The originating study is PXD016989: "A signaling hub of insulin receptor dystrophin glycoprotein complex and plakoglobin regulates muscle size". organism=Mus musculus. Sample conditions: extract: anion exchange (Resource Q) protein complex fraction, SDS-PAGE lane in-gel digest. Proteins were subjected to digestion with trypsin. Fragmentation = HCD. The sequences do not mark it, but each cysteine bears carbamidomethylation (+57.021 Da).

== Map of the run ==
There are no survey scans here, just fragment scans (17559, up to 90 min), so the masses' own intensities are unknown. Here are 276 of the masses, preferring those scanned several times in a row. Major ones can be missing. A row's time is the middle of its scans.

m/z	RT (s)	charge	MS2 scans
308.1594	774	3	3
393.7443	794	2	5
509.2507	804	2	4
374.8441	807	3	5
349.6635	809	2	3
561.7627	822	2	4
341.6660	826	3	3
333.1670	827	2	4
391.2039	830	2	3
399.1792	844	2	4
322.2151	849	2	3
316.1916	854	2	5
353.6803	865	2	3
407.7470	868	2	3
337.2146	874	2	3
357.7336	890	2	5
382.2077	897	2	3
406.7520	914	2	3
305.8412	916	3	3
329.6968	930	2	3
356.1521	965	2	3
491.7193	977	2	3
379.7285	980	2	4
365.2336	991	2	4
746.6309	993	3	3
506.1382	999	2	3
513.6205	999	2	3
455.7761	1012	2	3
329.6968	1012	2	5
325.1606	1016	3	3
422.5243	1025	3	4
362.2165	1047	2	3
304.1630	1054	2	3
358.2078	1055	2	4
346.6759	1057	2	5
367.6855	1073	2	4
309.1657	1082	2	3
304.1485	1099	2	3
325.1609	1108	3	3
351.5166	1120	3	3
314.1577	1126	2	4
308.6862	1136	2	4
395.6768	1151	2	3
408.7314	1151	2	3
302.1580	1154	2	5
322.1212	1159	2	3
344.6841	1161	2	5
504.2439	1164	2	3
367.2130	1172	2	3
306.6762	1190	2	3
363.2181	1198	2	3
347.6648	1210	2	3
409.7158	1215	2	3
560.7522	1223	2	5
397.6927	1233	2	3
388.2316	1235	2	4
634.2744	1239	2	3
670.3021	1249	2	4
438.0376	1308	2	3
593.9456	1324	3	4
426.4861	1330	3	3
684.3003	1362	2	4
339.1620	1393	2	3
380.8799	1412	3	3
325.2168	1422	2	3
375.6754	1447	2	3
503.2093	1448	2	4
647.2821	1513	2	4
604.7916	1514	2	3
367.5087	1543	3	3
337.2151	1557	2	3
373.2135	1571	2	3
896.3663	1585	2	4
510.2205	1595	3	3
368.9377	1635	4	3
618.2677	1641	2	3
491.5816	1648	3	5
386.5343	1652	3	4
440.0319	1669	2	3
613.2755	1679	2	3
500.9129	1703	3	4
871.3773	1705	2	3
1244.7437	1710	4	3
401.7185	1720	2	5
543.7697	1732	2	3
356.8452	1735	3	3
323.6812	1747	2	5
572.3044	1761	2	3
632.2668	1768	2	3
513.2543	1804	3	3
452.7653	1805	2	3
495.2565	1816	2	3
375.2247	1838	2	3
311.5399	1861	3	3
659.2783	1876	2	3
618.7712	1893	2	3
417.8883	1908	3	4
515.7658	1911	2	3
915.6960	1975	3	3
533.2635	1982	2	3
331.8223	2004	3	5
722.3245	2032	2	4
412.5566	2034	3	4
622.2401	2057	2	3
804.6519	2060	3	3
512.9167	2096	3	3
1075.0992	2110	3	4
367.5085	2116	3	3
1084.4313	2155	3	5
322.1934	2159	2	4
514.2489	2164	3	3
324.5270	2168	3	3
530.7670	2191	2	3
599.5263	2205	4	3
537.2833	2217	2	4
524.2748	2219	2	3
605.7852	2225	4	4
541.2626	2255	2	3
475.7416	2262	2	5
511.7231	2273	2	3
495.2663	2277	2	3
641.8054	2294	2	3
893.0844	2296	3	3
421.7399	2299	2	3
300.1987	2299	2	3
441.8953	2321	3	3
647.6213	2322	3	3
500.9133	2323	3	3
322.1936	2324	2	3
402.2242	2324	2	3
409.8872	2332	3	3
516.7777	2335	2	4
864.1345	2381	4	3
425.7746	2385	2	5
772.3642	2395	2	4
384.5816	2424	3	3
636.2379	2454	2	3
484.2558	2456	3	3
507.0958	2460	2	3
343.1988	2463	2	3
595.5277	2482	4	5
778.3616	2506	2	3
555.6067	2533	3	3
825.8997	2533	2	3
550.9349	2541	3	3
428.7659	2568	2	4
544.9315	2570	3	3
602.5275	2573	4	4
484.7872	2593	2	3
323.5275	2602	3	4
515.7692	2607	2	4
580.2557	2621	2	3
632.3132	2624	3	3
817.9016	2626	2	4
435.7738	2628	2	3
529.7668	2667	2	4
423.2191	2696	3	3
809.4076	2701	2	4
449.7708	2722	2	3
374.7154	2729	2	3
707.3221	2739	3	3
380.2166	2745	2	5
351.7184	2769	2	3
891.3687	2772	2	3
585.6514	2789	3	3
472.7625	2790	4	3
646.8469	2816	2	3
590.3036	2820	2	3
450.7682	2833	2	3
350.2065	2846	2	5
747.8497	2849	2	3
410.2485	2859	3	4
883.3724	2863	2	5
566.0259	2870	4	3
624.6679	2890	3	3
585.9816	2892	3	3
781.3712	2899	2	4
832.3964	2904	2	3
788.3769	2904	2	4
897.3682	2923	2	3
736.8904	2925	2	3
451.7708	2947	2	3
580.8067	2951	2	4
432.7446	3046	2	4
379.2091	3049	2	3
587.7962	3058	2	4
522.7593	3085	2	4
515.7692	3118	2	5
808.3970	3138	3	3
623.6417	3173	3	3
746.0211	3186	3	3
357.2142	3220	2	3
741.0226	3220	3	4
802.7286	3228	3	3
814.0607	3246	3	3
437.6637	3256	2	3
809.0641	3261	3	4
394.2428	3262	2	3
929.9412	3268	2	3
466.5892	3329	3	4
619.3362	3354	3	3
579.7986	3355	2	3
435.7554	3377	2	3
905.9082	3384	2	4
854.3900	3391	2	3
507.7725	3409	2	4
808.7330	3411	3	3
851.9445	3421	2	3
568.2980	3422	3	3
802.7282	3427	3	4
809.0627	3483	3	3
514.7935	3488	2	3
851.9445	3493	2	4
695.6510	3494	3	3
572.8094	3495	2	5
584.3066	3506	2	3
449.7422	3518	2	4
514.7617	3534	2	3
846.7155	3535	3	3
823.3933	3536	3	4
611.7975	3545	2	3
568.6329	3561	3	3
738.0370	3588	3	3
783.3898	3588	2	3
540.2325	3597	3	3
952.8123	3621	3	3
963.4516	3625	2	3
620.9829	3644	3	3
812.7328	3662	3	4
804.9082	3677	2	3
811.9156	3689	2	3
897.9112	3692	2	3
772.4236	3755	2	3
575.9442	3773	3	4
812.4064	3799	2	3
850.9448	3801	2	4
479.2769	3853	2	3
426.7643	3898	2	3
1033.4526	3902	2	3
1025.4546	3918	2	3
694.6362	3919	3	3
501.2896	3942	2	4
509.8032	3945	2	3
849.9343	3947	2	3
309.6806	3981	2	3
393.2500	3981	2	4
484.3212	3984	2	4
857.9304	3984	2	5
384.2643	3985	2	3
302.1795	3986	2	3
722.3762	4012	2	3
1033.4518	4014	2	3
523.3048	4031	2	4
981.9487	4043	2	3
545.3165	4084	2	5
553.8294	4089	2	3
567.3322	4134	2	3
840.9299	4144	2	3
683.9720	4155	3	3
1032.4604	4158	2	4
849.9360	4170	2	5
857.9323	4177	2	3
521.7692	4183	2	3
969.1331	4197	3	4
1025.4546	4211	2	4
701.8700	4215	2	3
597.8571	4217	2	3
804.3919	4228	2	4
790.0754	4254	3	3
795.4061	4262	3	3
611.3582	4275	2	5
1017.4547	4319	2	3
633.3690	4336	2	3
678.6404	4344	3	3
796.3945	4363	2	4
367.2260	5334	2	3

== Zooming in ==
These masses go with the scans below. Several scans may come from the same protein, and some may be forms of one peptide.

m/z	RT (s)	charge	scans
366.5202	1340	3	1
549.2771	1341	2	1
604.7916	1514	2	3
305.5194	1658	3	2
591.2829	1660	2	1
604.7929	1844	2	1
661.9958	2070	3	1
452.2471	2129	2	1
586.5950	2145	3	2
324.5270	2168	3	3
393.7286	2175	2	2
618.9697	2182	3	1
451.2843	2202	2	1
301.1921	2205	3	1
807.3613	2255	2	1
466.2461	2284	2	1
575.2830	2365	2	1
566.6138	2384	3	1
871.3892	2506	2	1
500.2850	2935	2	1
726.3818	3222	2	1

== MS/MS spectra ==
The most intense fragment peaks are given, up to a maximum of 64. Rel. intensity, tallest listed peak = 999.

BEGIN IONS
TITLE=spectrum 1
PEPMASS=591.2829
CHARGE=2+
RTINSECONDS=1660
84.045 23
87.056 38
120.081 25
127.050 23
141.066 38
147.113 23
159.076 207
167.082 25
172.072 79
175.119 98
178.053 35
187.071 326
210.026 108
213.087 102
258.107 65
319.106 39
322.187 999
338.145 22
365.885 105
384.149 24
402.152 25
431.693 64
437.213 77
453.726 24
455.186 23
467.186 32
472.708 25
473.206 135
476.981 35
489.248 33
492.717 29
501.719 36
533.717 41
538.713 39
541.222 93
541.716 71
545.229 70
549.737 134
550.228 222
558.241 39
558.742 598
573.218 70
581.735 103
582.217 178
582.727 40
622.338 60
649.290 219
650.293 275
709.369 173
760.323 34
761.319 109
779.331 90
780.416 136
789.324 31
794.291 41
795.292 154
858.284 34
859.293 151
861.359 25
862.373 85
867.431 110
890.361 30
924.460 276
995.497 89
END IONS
Fragment assignments:
y1	147.113
a2	159.076
b2	187.071
b3	258.107
b5-H2O	384.149
y10-H2O++	453.726
b6-H2O	455.186
y11-H2O++	489.248
y6	622.338
y7	709.369
y8	780.416
y9	867.431
y10	924.460
y11	995.497
Top hit: N[Deamidated]AAGSASSSTSLK
Probability: 0.98

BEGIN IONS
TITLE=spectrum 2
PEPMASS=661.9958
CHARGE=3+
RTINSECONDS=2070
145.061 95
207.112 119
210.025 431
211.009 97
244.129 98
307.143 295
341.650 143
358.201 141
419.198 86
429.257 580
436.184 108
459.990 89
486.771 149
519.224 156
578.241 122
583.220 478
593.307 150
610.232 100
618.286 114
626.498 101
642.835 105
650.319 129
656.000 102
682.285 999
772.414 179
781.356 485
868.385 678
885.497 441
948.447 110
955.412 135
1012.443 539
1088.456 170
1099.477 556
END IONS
Fragment assignments:
internal SG	145.061
y2	307.143
y5++	341.650
b6++	358.201
y3	436.184
b9++	486.771
y4-CH4SO	519.224
y4	583.220
b12-H2O++	593.307
y5-CH4SO	618.286
b13-H2O++	642.835
precursor-H2O+++	656.000
y5	682.285
b7	772.414
y6	781.356
y7	868.385
b8	885.497
y9-CH4SO	948.447
y8	955.412
y9	1012.443
y10	1099.477
Top hit: KLKETN[Deamidated]GLSGSSVVM[Oxidation]ECK
Probability: 0.40

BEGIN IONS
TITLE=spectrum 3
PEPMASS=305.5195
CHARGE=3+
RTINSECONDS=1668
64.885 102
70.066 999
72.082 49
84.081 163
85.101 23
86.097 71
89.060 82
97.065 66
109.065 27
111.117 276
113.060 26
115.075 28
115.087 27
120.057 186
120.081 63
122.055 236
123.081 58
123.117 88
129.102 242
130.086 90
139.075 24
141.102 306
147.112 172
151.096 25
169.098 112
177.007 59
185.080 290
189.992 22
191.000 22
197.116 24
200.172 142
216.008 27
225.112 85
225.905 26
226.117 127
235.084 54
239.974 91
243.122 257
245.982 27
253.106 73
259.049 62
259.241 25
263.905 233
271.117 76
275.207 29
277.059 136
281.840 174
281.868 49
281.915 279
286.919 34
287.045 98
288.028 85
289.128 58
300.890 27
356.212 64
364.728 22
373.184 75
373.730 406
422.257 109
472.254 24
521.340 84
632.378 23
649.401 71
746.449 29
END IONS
Fragment assignments:
imm(P)	70.066
imm(V)	72.082
imm(K-NH3)	84.081
imm(F)	120.081
y1-H2O	129.102
y1-NH3	130.086
a2	141.102
y1	147.112
b2	169.098
y2	275.207
y7+++	281.840
internal PQF	373.184
y6++	373.730
y7++	422.257
internal PQFV	472.254
y4	521.340
y5-NH3	632.378
y5	649.401
y6	746.449
Top hit: APPQFVKK
Probability: 0.99

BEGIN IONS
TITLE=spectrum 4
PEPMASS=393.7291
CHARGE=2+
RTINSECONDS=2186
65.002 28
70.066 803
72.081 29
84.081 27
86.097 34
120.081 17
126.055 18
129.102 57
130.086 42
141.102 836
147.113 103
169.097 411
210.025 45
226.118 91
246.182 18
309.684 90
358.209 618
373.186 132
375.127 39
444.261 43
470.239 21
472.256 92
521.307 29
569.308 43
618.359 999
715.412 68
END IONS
Against scan 3, the neutral mass is about 128.09 Da lighter. Recurring here: that scan's b2 and y1. Shifted by that mass, divided by the ion's charge: scan 3's y5 to 521.307 (y4 here), y6 to 618.359 (y5 here), y6++ to 309.684 (y5++ here), y7++ to 358.209 (y6++ here).
Fragment assignments:
imm(P)	70.066
imm(V)	72.081
imm(K-NH3)	84.081
imm(F)	120.081
y1-H2O	129.102
y1-NH3	130.086
a2	141.102
y1	147.113
b2	169.097
internal PQ	226.118
y2	246.182
y5++	309.684
y6++	358.209
internal PQF	373.186
internal PPQF	470.239
internal PQFV	472.256
y4	521.307
internal PPQFV	569.308
y5	618.359
y6	715.412
Top hit: APPQFVK
Probability: 0.90

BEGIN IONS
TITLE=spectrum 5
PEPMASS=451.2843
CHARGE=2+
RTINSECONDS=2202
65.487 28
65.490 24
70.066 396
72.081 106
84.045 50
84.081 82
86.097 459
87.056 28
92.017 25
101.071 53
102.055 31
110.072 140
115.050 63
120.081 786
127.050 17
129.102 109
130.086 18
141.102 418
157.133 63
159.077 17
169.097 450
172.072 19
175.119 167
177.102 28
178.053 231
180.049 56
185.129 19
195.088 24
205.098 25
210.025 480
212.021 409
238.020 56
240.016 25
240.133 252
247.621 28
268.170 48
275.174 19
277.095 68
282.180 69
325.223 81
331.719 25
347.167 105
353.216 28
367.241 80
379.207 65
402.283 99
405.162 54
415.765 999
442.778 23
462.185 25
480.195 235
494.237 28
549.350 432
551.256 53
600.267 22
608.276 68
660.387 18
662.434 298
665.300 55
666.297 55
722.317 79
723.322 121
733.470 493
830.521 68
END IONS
Fragment assignments:
imm(P)	70.066
imm(V)	72.081
imm(K-NH3)	84.081
imm(L/I)	86.097
imm(F)	120.081
a2	141.102
internal AI-CO	157.133
b2	169.097
y1	175.119
internal AI	185.129
b3	240.133
y4++	275.174
internal PAI	282.180
a4	325.223
y5++	331.719
b4	353.216
y6++	367.241
y3	402.283
y7++	415.765
precursor-NH3++	442.778
y4	549.350
y5	662.434
y6	733.470
y7	830.521
Top hit: APAIFVKR
Probability: 0.99

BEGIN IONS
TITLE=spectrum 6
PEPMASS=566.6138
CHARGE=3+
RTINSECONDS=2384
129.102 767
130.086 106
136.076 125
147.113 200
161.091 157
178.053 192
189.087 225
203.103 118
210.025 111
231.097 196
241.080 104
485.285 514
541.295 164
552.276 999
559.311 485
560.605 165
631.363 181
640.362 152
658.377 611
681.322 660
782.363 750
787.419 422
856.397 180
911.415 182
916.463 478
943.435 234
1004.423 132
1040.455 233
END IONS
Fragment assignments:
y1-H2O	129.102
y1-NH3	130.086
y1	147.113
internal ET-CO	203.103
internal ET	231.097
b5-H2O	541.295
y5	552.276
b5	559.311
precursor-H2O+++	560.605
b6-H2O	640.362
b6	658.377
y6	681.322
y7	782.363
b7	787.419
y8	911.415
b8	916.463
y9	1040.455
Top hit: KLSETVEETEGNSFK
Probability: 0.99

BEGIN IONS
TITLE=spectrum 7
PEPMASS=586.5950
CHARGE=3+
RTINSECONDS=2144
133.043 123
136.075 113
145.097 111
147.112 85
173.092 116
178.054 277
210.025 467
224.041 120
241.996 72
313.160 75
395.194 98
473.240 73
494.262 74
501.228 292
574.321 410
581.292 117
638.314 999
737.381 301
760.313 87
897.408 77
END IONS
Fragment assignments:
imm(C(cam))	133.043
a2	145.097
y1	147.112
b2	173.092
y3	395.194
y4	494.262
b5	501.228
y5	581.292
y6	638.314
y7	737.381
b8	760.313
y8	897.408
Top hit: ATNDVGSDTCVGSVTM[Oxidation]K
Probability: 0.99

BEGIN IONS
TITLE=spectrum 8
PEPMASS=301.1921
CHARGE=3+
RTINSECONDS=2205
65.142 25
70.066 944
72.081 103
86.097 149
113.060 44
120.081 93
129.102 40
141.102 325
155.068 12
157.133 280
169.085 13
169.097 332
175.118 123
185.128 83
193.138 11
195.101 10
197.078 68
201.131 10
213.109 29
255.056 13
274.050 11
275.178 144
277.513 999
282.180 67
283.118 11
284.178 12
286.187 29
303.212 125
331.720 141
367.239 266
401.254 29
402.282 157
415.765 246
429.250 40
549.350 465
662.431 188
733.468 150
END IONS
The same neutral mass as scan 5, at another charge and at about the same time. Shared peaks include scan 5's y3, y4, y4++, y5, y5++, y6, y6++ and y7++.
Fragment assignments:
imm(P)	70.066
imm(V)	72.081
imm(L/I)	86.097
imm(F)	120.081
a2	141.102
internal AI-CO	157.133
b2	169.097
y1	175.118
internal AI	185.128
y4++	275.178
y7+++	277.513
internal PAI	282.180
y2-NH3	286.187
y2	303.212
y5++	331.720
y6++	367.239
y3	402.282
y7++	415.765
internal PAIF	429.250
y4	549.350
y5	662.431
y6	733.468
Top hit: APAIFVKR
Probability: 0.99

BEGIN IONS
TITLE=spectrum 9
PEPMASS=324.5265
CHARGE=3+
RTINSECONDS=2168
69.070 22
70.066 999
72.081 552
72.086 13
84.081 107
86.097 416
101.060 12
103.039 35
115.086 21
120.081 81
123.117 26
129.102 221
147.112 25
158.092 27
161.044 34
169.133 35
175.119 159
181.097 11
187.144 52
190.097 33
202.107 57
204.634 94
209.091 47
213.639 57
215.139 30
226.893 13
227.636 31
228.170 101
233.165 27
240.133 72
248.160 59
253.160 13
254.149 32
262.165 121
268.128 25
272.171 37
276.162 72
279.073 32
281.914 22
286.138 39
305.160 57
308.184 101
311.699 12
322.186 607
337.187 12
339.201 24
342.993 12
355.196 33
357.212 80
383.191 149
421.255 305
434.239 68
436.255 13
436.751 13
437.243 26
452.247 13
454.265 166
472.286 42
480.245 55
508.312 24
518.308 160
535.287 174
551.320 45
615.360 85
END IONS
Fragment assignments:
imm(P)	70.066
imm(V)	72.081
imm(K-NH3)	84.081
imm(F)	120.081
y1-NH3	158.092
y1	175.119
b4++	227.636
b2	228.170
b5++	276.162
y2-NH3	305.160
y5++	308.184
y2	322.186
internal KEP-H2O	337.187
b3-H2O	339.201
internal KEP	355.196
b3	357.212
y3	421.255
b4-H2O	436.255
y7++	436.751
b4-NH3	437.243
internal KEPP	452.247
b4	454.265
y4	518.308
b5	551.320
y5	615.360
Top hit: VKEPPVFR
Probability: 0.99

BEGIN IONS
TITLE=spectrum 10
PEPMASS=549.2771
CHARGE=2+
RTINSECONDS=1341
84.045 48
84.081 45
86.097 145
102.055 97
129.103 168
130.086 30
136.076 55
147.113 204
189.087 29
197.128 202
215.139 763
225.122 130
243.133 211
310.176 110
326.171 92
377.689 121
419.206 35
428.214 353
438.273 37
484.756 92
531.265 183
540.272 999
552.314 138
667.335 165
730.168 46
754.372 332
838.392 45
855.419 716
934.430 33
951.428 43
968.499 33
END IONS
Fragment assignments:
imm(E-H2O)	84.045
imm(K-NH3)	84.081
imm(L/I)	86.097
a1	102.055
y1-H2O	129.103
y1-NH3	130.086
imm(Y)	136.076
y1	147.113
internal TS	189.087
a2	215.139
b2-H2O	225.122
b2	243.133
y2	310.176
b3-H2O	326.171
y6++	377.689
y7-H2O++	419.206
y7++	428.214
y3	438.273
y8++	484.756
precursor-H2O++	540.272
y4	552.314
y5	667.335
y6	754.372
y7-NH3	838.392
y7	855.419
y8	968.499
Top hit: ELTSDNKYK
Probability: 0.99

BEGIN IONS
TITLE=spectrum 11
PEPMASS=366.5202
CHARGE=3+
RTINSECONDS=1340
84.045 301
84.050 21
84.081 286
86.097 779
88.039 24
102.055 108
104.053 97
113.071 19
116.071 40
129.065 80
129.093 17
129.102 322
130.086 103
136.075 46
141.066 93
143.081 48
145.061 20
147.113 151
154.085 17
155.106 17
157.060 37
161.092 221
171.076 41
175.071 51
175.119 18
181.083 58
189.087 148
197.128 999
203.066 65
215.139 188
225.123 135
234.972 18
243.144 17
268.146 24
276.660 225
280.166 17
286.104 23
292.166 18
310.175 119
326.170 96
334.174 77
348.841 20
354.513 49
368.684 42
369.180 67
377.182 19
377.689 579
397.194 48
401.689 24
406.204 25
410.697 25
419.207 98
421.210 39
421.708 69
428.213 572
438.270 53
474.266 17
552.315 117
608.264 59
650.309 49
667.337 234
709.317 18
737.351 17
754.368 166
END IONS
The same neutral mass as scan 10, in a different charge state and at about the same time. Shared peaks include scan 10's y1, y2, y3, y4, y5, y6, y6++ and y7++.
Fragment assignments:
imm(E-H2O)	84.045
imm(K-NH3)	84.081
imm(L/I)	86.097
imm(D)	88.039
a1	102.055
y1-H2O	129.102
y1-NH3	130.086
imm(Y)	136.075
y1	147.113
internal TS-CO	161.092
internal TS-H2O	171.076
internal SD-CO	175.071
internal TS	189.087
internal SD	203.066
a2	215.139
b2-H2O	225.123
internal NK	243.144
y4-NH3++	268.146
y4++	276.660
y2-H2O	292.166
y2	310.175
b3-H2O	326.170
y5++	334.174
y6-H2O++	368.684
y6-NH3++	369.180
y6++	377.689
internal NKY	406.204
y7-H2O++	419.207
y7++	428.213
y3	438.270
y4	552.315
y5-NH3	650.309
y5	667.337
y6-NH3	737.351
y6	754.368
Top hit: ELTSDNKYK
Probability: 0.99

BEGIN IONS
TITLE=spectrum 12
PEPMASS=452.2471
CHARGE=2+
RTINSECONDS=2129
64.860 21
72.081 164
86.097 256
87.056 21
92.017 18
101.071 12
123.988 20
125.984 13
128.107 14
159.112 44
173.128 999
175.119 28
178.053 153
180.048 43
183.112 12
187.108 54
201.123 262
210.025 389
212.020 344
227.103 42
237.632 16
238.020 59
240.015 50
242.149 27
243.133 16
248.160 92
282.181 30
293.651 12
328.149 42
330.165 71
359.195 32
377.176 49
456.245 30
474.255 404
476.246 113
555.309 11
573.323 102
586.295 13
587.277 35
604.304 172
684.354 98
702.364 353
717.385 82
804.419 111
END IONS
Fragment assignments:
imm(V)	72.081
imm(L/I)	86.097
imm(Q)	101.071
a2	159.112
y1	175.119
b2	187.108
b3-H2O	282.181
y5-H2O++	293.651
y6++	359.195
y3	377.176
y4	476.246
y5-H2O	586.295
y5-NH3	587.277
y5	604.304
y6	717.385
y7	804.419
Top hit: VSIQVSDR
Probability: 0.98

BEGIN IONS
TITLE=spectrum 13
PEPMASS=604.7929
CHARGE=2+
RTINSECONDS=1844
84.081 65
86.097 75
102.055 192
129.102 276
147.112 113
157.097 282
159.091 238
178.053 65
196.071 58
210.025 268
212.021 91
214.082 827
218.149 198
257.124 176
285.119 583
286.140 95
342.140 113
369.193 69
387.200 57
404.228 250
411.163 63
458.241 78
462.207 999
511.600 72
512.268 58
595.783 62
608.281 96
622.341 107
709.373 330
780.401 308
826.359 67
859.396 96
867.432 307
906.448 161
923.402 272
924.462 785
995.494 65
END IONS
Against scan 1, the neutral mass is about 27.02 Da heavier. Shared peaks include scan 1's y1, y6, y7, y8, y9, y10 and y11. Shifted by that mass: scan 1's b3 to 285.119.
Fragment assignments:
imm(K-NH3)	84.081
imm(L/I)	86.097
y1-H2O	129.102
y1	147.112
b2-H2O	196.071
b2	214.082
a3	257.124
b3	285.119
b4	342.140
b5-H2O	411.163
precursor-H2O++	595.783
y6	622.341
y7	709.373
y8	780.401
y9	867.432
y10-H2O	906.448
y10	924.462
y11	995.494
Top hit: [Formyl]-NAAGSASSSTSLK
Probability: 0.85

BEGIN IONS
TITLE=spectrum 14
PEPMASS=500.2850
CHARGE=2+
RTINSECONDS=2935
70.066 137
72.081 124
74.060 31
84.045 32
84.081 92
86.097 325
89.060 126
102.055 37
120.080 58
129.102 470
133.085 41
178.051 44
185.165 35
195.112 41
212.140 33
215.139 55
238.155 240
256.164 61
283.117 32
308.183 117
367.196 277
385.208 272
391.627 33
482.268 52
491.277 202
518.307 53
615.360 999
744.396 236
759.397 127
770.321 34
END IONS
Fragment assignments:
imm(P)	70.066
imm(V)	72.081
imm(E-H2O)	84.045
imm(K-NH3)	84.081
imm(E)	102.055
imm(F)	120.080
internal PP	195.112
b2-H2O	238.155
b2	256.164
y5++	308.183
b3-H2O	367.196
b3	385.208
precursor-H2O++	491.277
y4	518.307
y5	615.360
y6	744.396
Top hit: [Formyl]-VKEPPVFR
Probability: 0.35

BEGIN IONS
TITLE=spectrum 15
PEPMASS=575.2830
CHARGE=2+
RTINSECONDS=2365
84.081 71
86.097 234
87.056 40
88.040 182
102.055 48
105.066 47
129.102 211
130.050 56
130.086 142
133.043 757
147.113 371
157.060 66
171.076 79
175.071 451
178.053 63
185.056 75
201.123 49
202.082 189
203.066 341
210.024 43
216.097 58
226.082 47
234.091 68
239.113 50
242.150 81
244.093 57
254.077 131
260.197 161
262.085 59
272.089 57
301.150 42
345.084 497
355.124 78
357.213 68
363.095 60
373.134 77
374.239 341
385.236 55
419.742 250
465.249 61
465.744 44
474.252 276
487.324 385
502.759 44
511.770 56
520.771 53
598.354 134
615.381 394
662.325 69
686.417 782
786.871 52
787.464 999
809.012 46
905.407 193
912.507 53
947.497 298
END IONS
Fragment assignments:
imm(K-NH3)	84.081
imm(L/I)	86.097
imm(N)	87.056
a1	88.040
y1-H2O	129.102
y1-NH3	130.086
imm(C(cam))	133.043
y1	147.113
a2	175.071
b2-H2O	185.056
b2	203.066
internal CT-CO	234.091
internal QL	242.150
y2	260.197
internal CT	262.085
internal TAQ	301.150
b3-H2O	345.084
y3-NH3	357.213
b3	363.095
y3	374.239
y8-H2O++	465.249
y8++	474.252
y4	487.324
y5-NH3	598.354
y5	615.381
y6	686.417
y7	787.464
y8	947.497
Top hit: DSCTAQLNIK
Probability: 0.99

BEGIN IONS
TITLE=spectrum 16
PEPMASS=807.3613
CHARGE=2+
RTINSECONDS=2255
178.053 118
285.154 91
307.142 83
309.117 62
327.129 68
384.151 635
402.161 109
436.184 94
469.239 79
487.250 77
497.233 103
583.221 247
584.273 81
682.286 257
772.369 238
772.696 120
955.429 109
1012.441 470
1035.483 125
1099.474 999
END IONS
Fragment assignments:
internal NGL	285.154
y2	307.142
b3-H2O	327.129
b4-H2O	384.151
b4	402.161
y3	436.184
b5-H2O	497.233
y4	583.221
b6-H2O	584.273
y5	682.286
y8	955.429
y9	1012.441
y10	1099.474
Top hit: ETNGLSGSSVVM[Oxidation]ECK
Probability: 0.99

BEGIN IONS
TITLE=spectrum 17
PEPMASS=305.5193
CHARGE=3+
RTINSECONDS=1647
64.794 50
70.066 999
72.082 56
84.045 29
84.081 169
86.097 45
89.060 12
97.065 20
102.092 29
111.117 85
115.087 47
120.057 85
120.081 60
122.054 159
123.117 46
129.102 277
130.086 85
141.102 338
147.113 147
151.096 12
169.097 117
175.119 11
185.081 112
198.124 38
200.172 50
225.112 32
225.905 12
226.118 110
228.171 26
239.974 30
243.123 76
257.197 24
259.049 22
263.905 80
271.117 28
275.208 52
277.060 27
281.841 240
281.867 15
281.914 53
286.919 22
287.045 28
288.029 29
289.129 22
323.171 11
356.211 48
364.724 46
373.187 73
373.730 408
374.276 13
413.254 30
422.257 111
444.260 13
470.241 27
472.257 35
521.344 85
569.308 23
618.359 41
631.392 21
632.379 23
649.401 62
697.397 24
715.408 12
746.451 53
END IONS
Same precursor as scan 3 and at about the same time. Recurring here: scan 3's y1, y2, y4, y5, y6, y6++, y7++ and y7+++.
Fragment assignments:
imm(P)	70.066
imm(V)	72.082
imm(Q-NH3)	84.045
imm(K-NH3)	84.081
imm(F)	120.081
y1-H2O	129.102
y1-NH3	130.086
a2	141.102
y1	147.113
b2	169.097
internal PQ-CO	198.124
internal PQ	226.118
internal VK	228.171
y2-H2O	257.197
y2	275.208
y7+++	281.841
internal PPQ	323.171
internal PQF	373.187
y6++	373.730
y3	374.276
y7++	422.257
internal PPQF	470.241
internal PQFV	472.257
y4	521.344
internal PPQFV	569.308
y5-NH3	632.379
y5	649.401
internal PPQFVK	697.397
y6	746.451
Top hit: APPQFVKK
Probability: 0.99

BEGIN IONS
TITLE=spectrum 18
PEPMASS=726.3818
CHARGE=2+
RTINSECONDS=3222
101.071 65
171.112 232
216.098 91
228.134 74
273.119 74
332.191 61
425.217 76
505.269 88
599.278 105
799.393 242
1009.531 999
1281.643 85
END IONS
Fragment assignments:
imm(Q)	101.071
b2	171.112
internal SQ	216.098
b3	228.134
internal GSQ	273.119
b5-H2O	425.217
y8++	505.269
y4	599.278
y6	799.393
y8	1009.531
y11	1281.643
Top hit: VAGSQPITVAW[Dioxidation]YK
Probability: 0.40

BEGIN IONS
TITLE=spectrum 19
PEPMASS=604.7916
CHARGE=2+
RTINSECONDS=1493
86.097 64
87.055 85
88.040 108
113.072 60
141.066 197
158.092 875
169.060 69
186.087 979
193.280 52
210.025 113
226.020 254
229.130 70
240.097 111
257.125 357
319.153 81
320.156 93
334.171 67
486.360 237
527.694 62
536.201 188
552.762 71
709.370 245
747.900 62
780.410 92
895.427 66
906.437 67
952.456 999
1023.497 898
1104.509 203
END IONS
Fragment assignments:
imm(L/I)	86.097
a1	87.055
a2	158.092
b2-NH3	169.060
b2	186.087
a3	229.130
b3-NH3	240.097
b3	257.125
y7	709.370
y8	780.410
y9	895.427
y10	952.456
y11	1023.497
Top hit: NAAGS[Formyl]ASSSTSLK
Probability: 0.40

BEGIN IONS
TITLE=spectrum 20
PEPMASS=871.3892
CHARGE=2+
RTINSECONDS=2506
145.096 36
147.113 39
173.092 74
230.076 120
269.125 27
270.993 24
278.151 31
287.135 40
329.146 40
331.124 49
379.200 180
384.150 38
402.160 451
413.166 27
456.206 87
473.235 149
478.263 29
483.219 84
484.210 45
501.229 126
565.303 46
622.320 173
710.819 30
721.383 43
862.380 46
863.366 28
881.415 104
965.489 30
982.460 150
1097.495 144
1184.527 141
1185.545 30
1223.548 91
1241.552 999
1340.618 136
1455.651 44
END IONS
Compared with scan 7, this peptide measures about 16.00 Da lighter. Shared peaks include that scan's b2, b5 and y1. Shifted by that mass: scan 7's y3 to 379.200, y4 to 478.263, y5 to 565.303, y6 to 622.320, y7 to 721.383.
Fragment assignments:
a2	145.096
y1	147.113
b2	173.092
internal ND	230.076
b3-H2O	269.125
y2	278.151
b3	287.135
internal NDV	329.146
internal TND	331.124
y3	379.200
b4-H2O	384.150
b4	402.160
a5	473.235
y4	478.263
b5-H2O	483.219
b5-NH3	484.210
b5	501.229
y5	565.303
y6	622.320
y7	721.383
precursor-H2O++	862.380
y8	881.415
y9	982.460
y10	1097.495
y11	1184.527
y12-H2O	1223.548
y12	1241.552
y13	1340.618
y14	1455.651
Top hit: ATNDVGSDTCVGSVTMK
Probability: 0.99

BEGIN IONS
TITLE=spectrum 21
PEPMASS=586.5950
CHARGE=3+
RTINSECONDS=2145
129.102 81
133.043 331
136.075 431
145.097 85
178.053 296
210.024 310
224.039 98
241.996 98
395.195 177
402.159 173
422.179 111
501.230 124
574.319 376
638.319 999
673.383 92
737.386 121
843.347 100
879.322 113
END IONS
Same precursor as scan 7 and at about the same time. Recurring here: that scan's b5, y3, y6 and y7.
Fragment assignments:
y1-H2O	129.102
imm(C(cam))	133.043
a2	145.097
y3	395.195
b4	402.159
b5	501.230
y6-CH4SO	574.319
y6	638.319
y7-CH4SO	673.383
y7	737.386
b9-H2O	843.347
Top hit: ATNDVGSDTCVGSVTM[Oxidation]K
Probability: 0.90

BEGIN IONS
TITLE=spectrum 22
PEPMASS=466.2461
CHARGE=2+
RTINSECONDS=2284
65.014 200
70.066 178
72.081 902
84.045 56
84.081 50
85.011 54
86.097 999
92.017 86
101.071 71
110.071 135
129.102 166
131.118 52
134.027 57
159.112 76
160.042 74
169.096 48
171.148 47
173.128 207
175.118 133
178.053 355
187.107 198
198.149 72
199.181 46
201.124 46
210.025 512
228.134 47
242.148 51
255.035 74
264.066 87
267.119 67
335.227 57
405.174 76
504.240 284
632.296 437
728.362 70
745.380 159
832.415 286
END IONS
Against scan 12, this peptide measures about 28.00 Da heavier. The peaks in common include that scan's b2 and y1. Moved by the same mass: scan 12's y3 to 405.174, y4 to 504.240, y5 to 632.296, y6 to 745.380, y7 to 832.415.
Fragment assignments:
imm(V)	72.081
imm(Q-NH3)	84.045
imm(L/I)	86.097
imm(Q)	101.071
a2	159.112
b2-H2O	169.096
internal SI-CO	173.128
y1	175.118
b2	187.107
internal SI	201.124
internal QV	228.134
internal IQ	242.148
y3	405.174
y4	504.240
y5	632.296
y6-NH3	728.362
y6	745.380
y7	832.415
Top hit: VSIQVS[Formyl]DR
Probability: 0.90

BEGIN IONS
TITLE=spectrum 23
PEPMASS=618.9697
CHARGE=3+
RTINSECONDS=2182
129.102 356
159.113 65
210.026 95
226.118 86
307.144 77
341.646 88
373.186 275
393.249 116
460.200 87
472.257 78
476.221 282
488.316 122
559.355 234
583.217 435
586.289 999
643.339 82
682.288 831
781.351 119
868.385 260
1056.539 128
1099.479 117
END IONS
Relative to scan 16, this peptide measures about 241.18 Da heavier. The peaks in common include that scan's y2, y4, y5 and y10. Shifted by that mass: scan 16's b4 to 643.339 (b6 here).
Fragment assignments:
y1-H2O	129.102
y2	307.144
y5++	341.646
y4	583.217
b6	643.339
y5	682.288
y6	781.351
y7	868.385
b11-H2O	1056.539
y10	1099.479
Top hit: LKETNGLSGSSVVM[Oxidation]ECK
Probability: 0.90

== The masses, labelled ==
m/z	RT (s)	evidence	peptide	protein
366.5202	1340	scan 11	ELTSDNKYK	Ttn
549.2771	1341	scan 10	ELTSDNKYK	Ttn
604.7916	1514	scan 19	NAAGS[Formyl]ASSSTSLK (only a guess)	Ttn, if the peptide is right
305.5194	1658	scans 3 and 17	APPQFVKK	Ttn
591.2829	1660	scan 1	N[Deamidated]AAGSASSSTSLK	Ttn
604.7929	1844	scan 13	[Formyl]-NAAGSASSSTSLK	Ttn
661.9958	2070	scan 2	KLKETN[Deamidated]GLSGSSVVM[Oxidation]ECK (only a guess)	Ttn, if the peptide is right
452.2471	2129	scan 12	VSIQVSDR	Ttn
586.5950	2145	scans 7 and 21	ATNDVGSDTCVGSVTM[Oxidation]K	Ttn
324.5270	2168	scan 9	VKEPPVFR	Ttn
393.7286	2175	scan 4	APPQFVK	Ttn
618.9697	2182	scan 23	LKETNGLSGSSVVM[Oxidation]ECK	Ttn
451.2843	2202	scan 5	APAIFVKR	Ttn
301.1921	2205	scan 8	APAIFVKR	Ttn
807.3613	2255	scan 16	ETNGLSGSSVVM[Oxidation]ECK	Ttn
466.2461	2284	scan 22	VSIQVS[Formyl]DR	Ttn
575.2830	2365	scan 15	DSCTAQLNIK	Ttn
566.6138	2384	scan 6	KLSETVEETEGNSFK	Ttn
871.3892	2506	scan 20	ATNDVGSDTCVGSVTMK	Ttn
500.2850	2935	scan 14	[Formyl]-VKEPPVFR (only a guess)	Ttn, if the peptide is right
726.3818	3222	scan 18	VAGSQPITVAW[Dioxidation]YK (only a guess)	Ttn, if the peptide is right

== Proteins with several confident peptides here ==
- Scans 1, 3, 4, 5, 6, 7, 8, 9, 10, 11, 12, 13, 15, 16, 17, 20, 21, 22 and 23: 12 peptides of Titin (Ttn, A2ASS6). These scans cover residues 8270-8290, 8361-8385, 8513-8521, 8559-8566, 8576-8592, 8754-8761, 9122-9131 and 9142-9156 of its 35213 residues. Scans 2, 14, 18 and 19 may belong here too.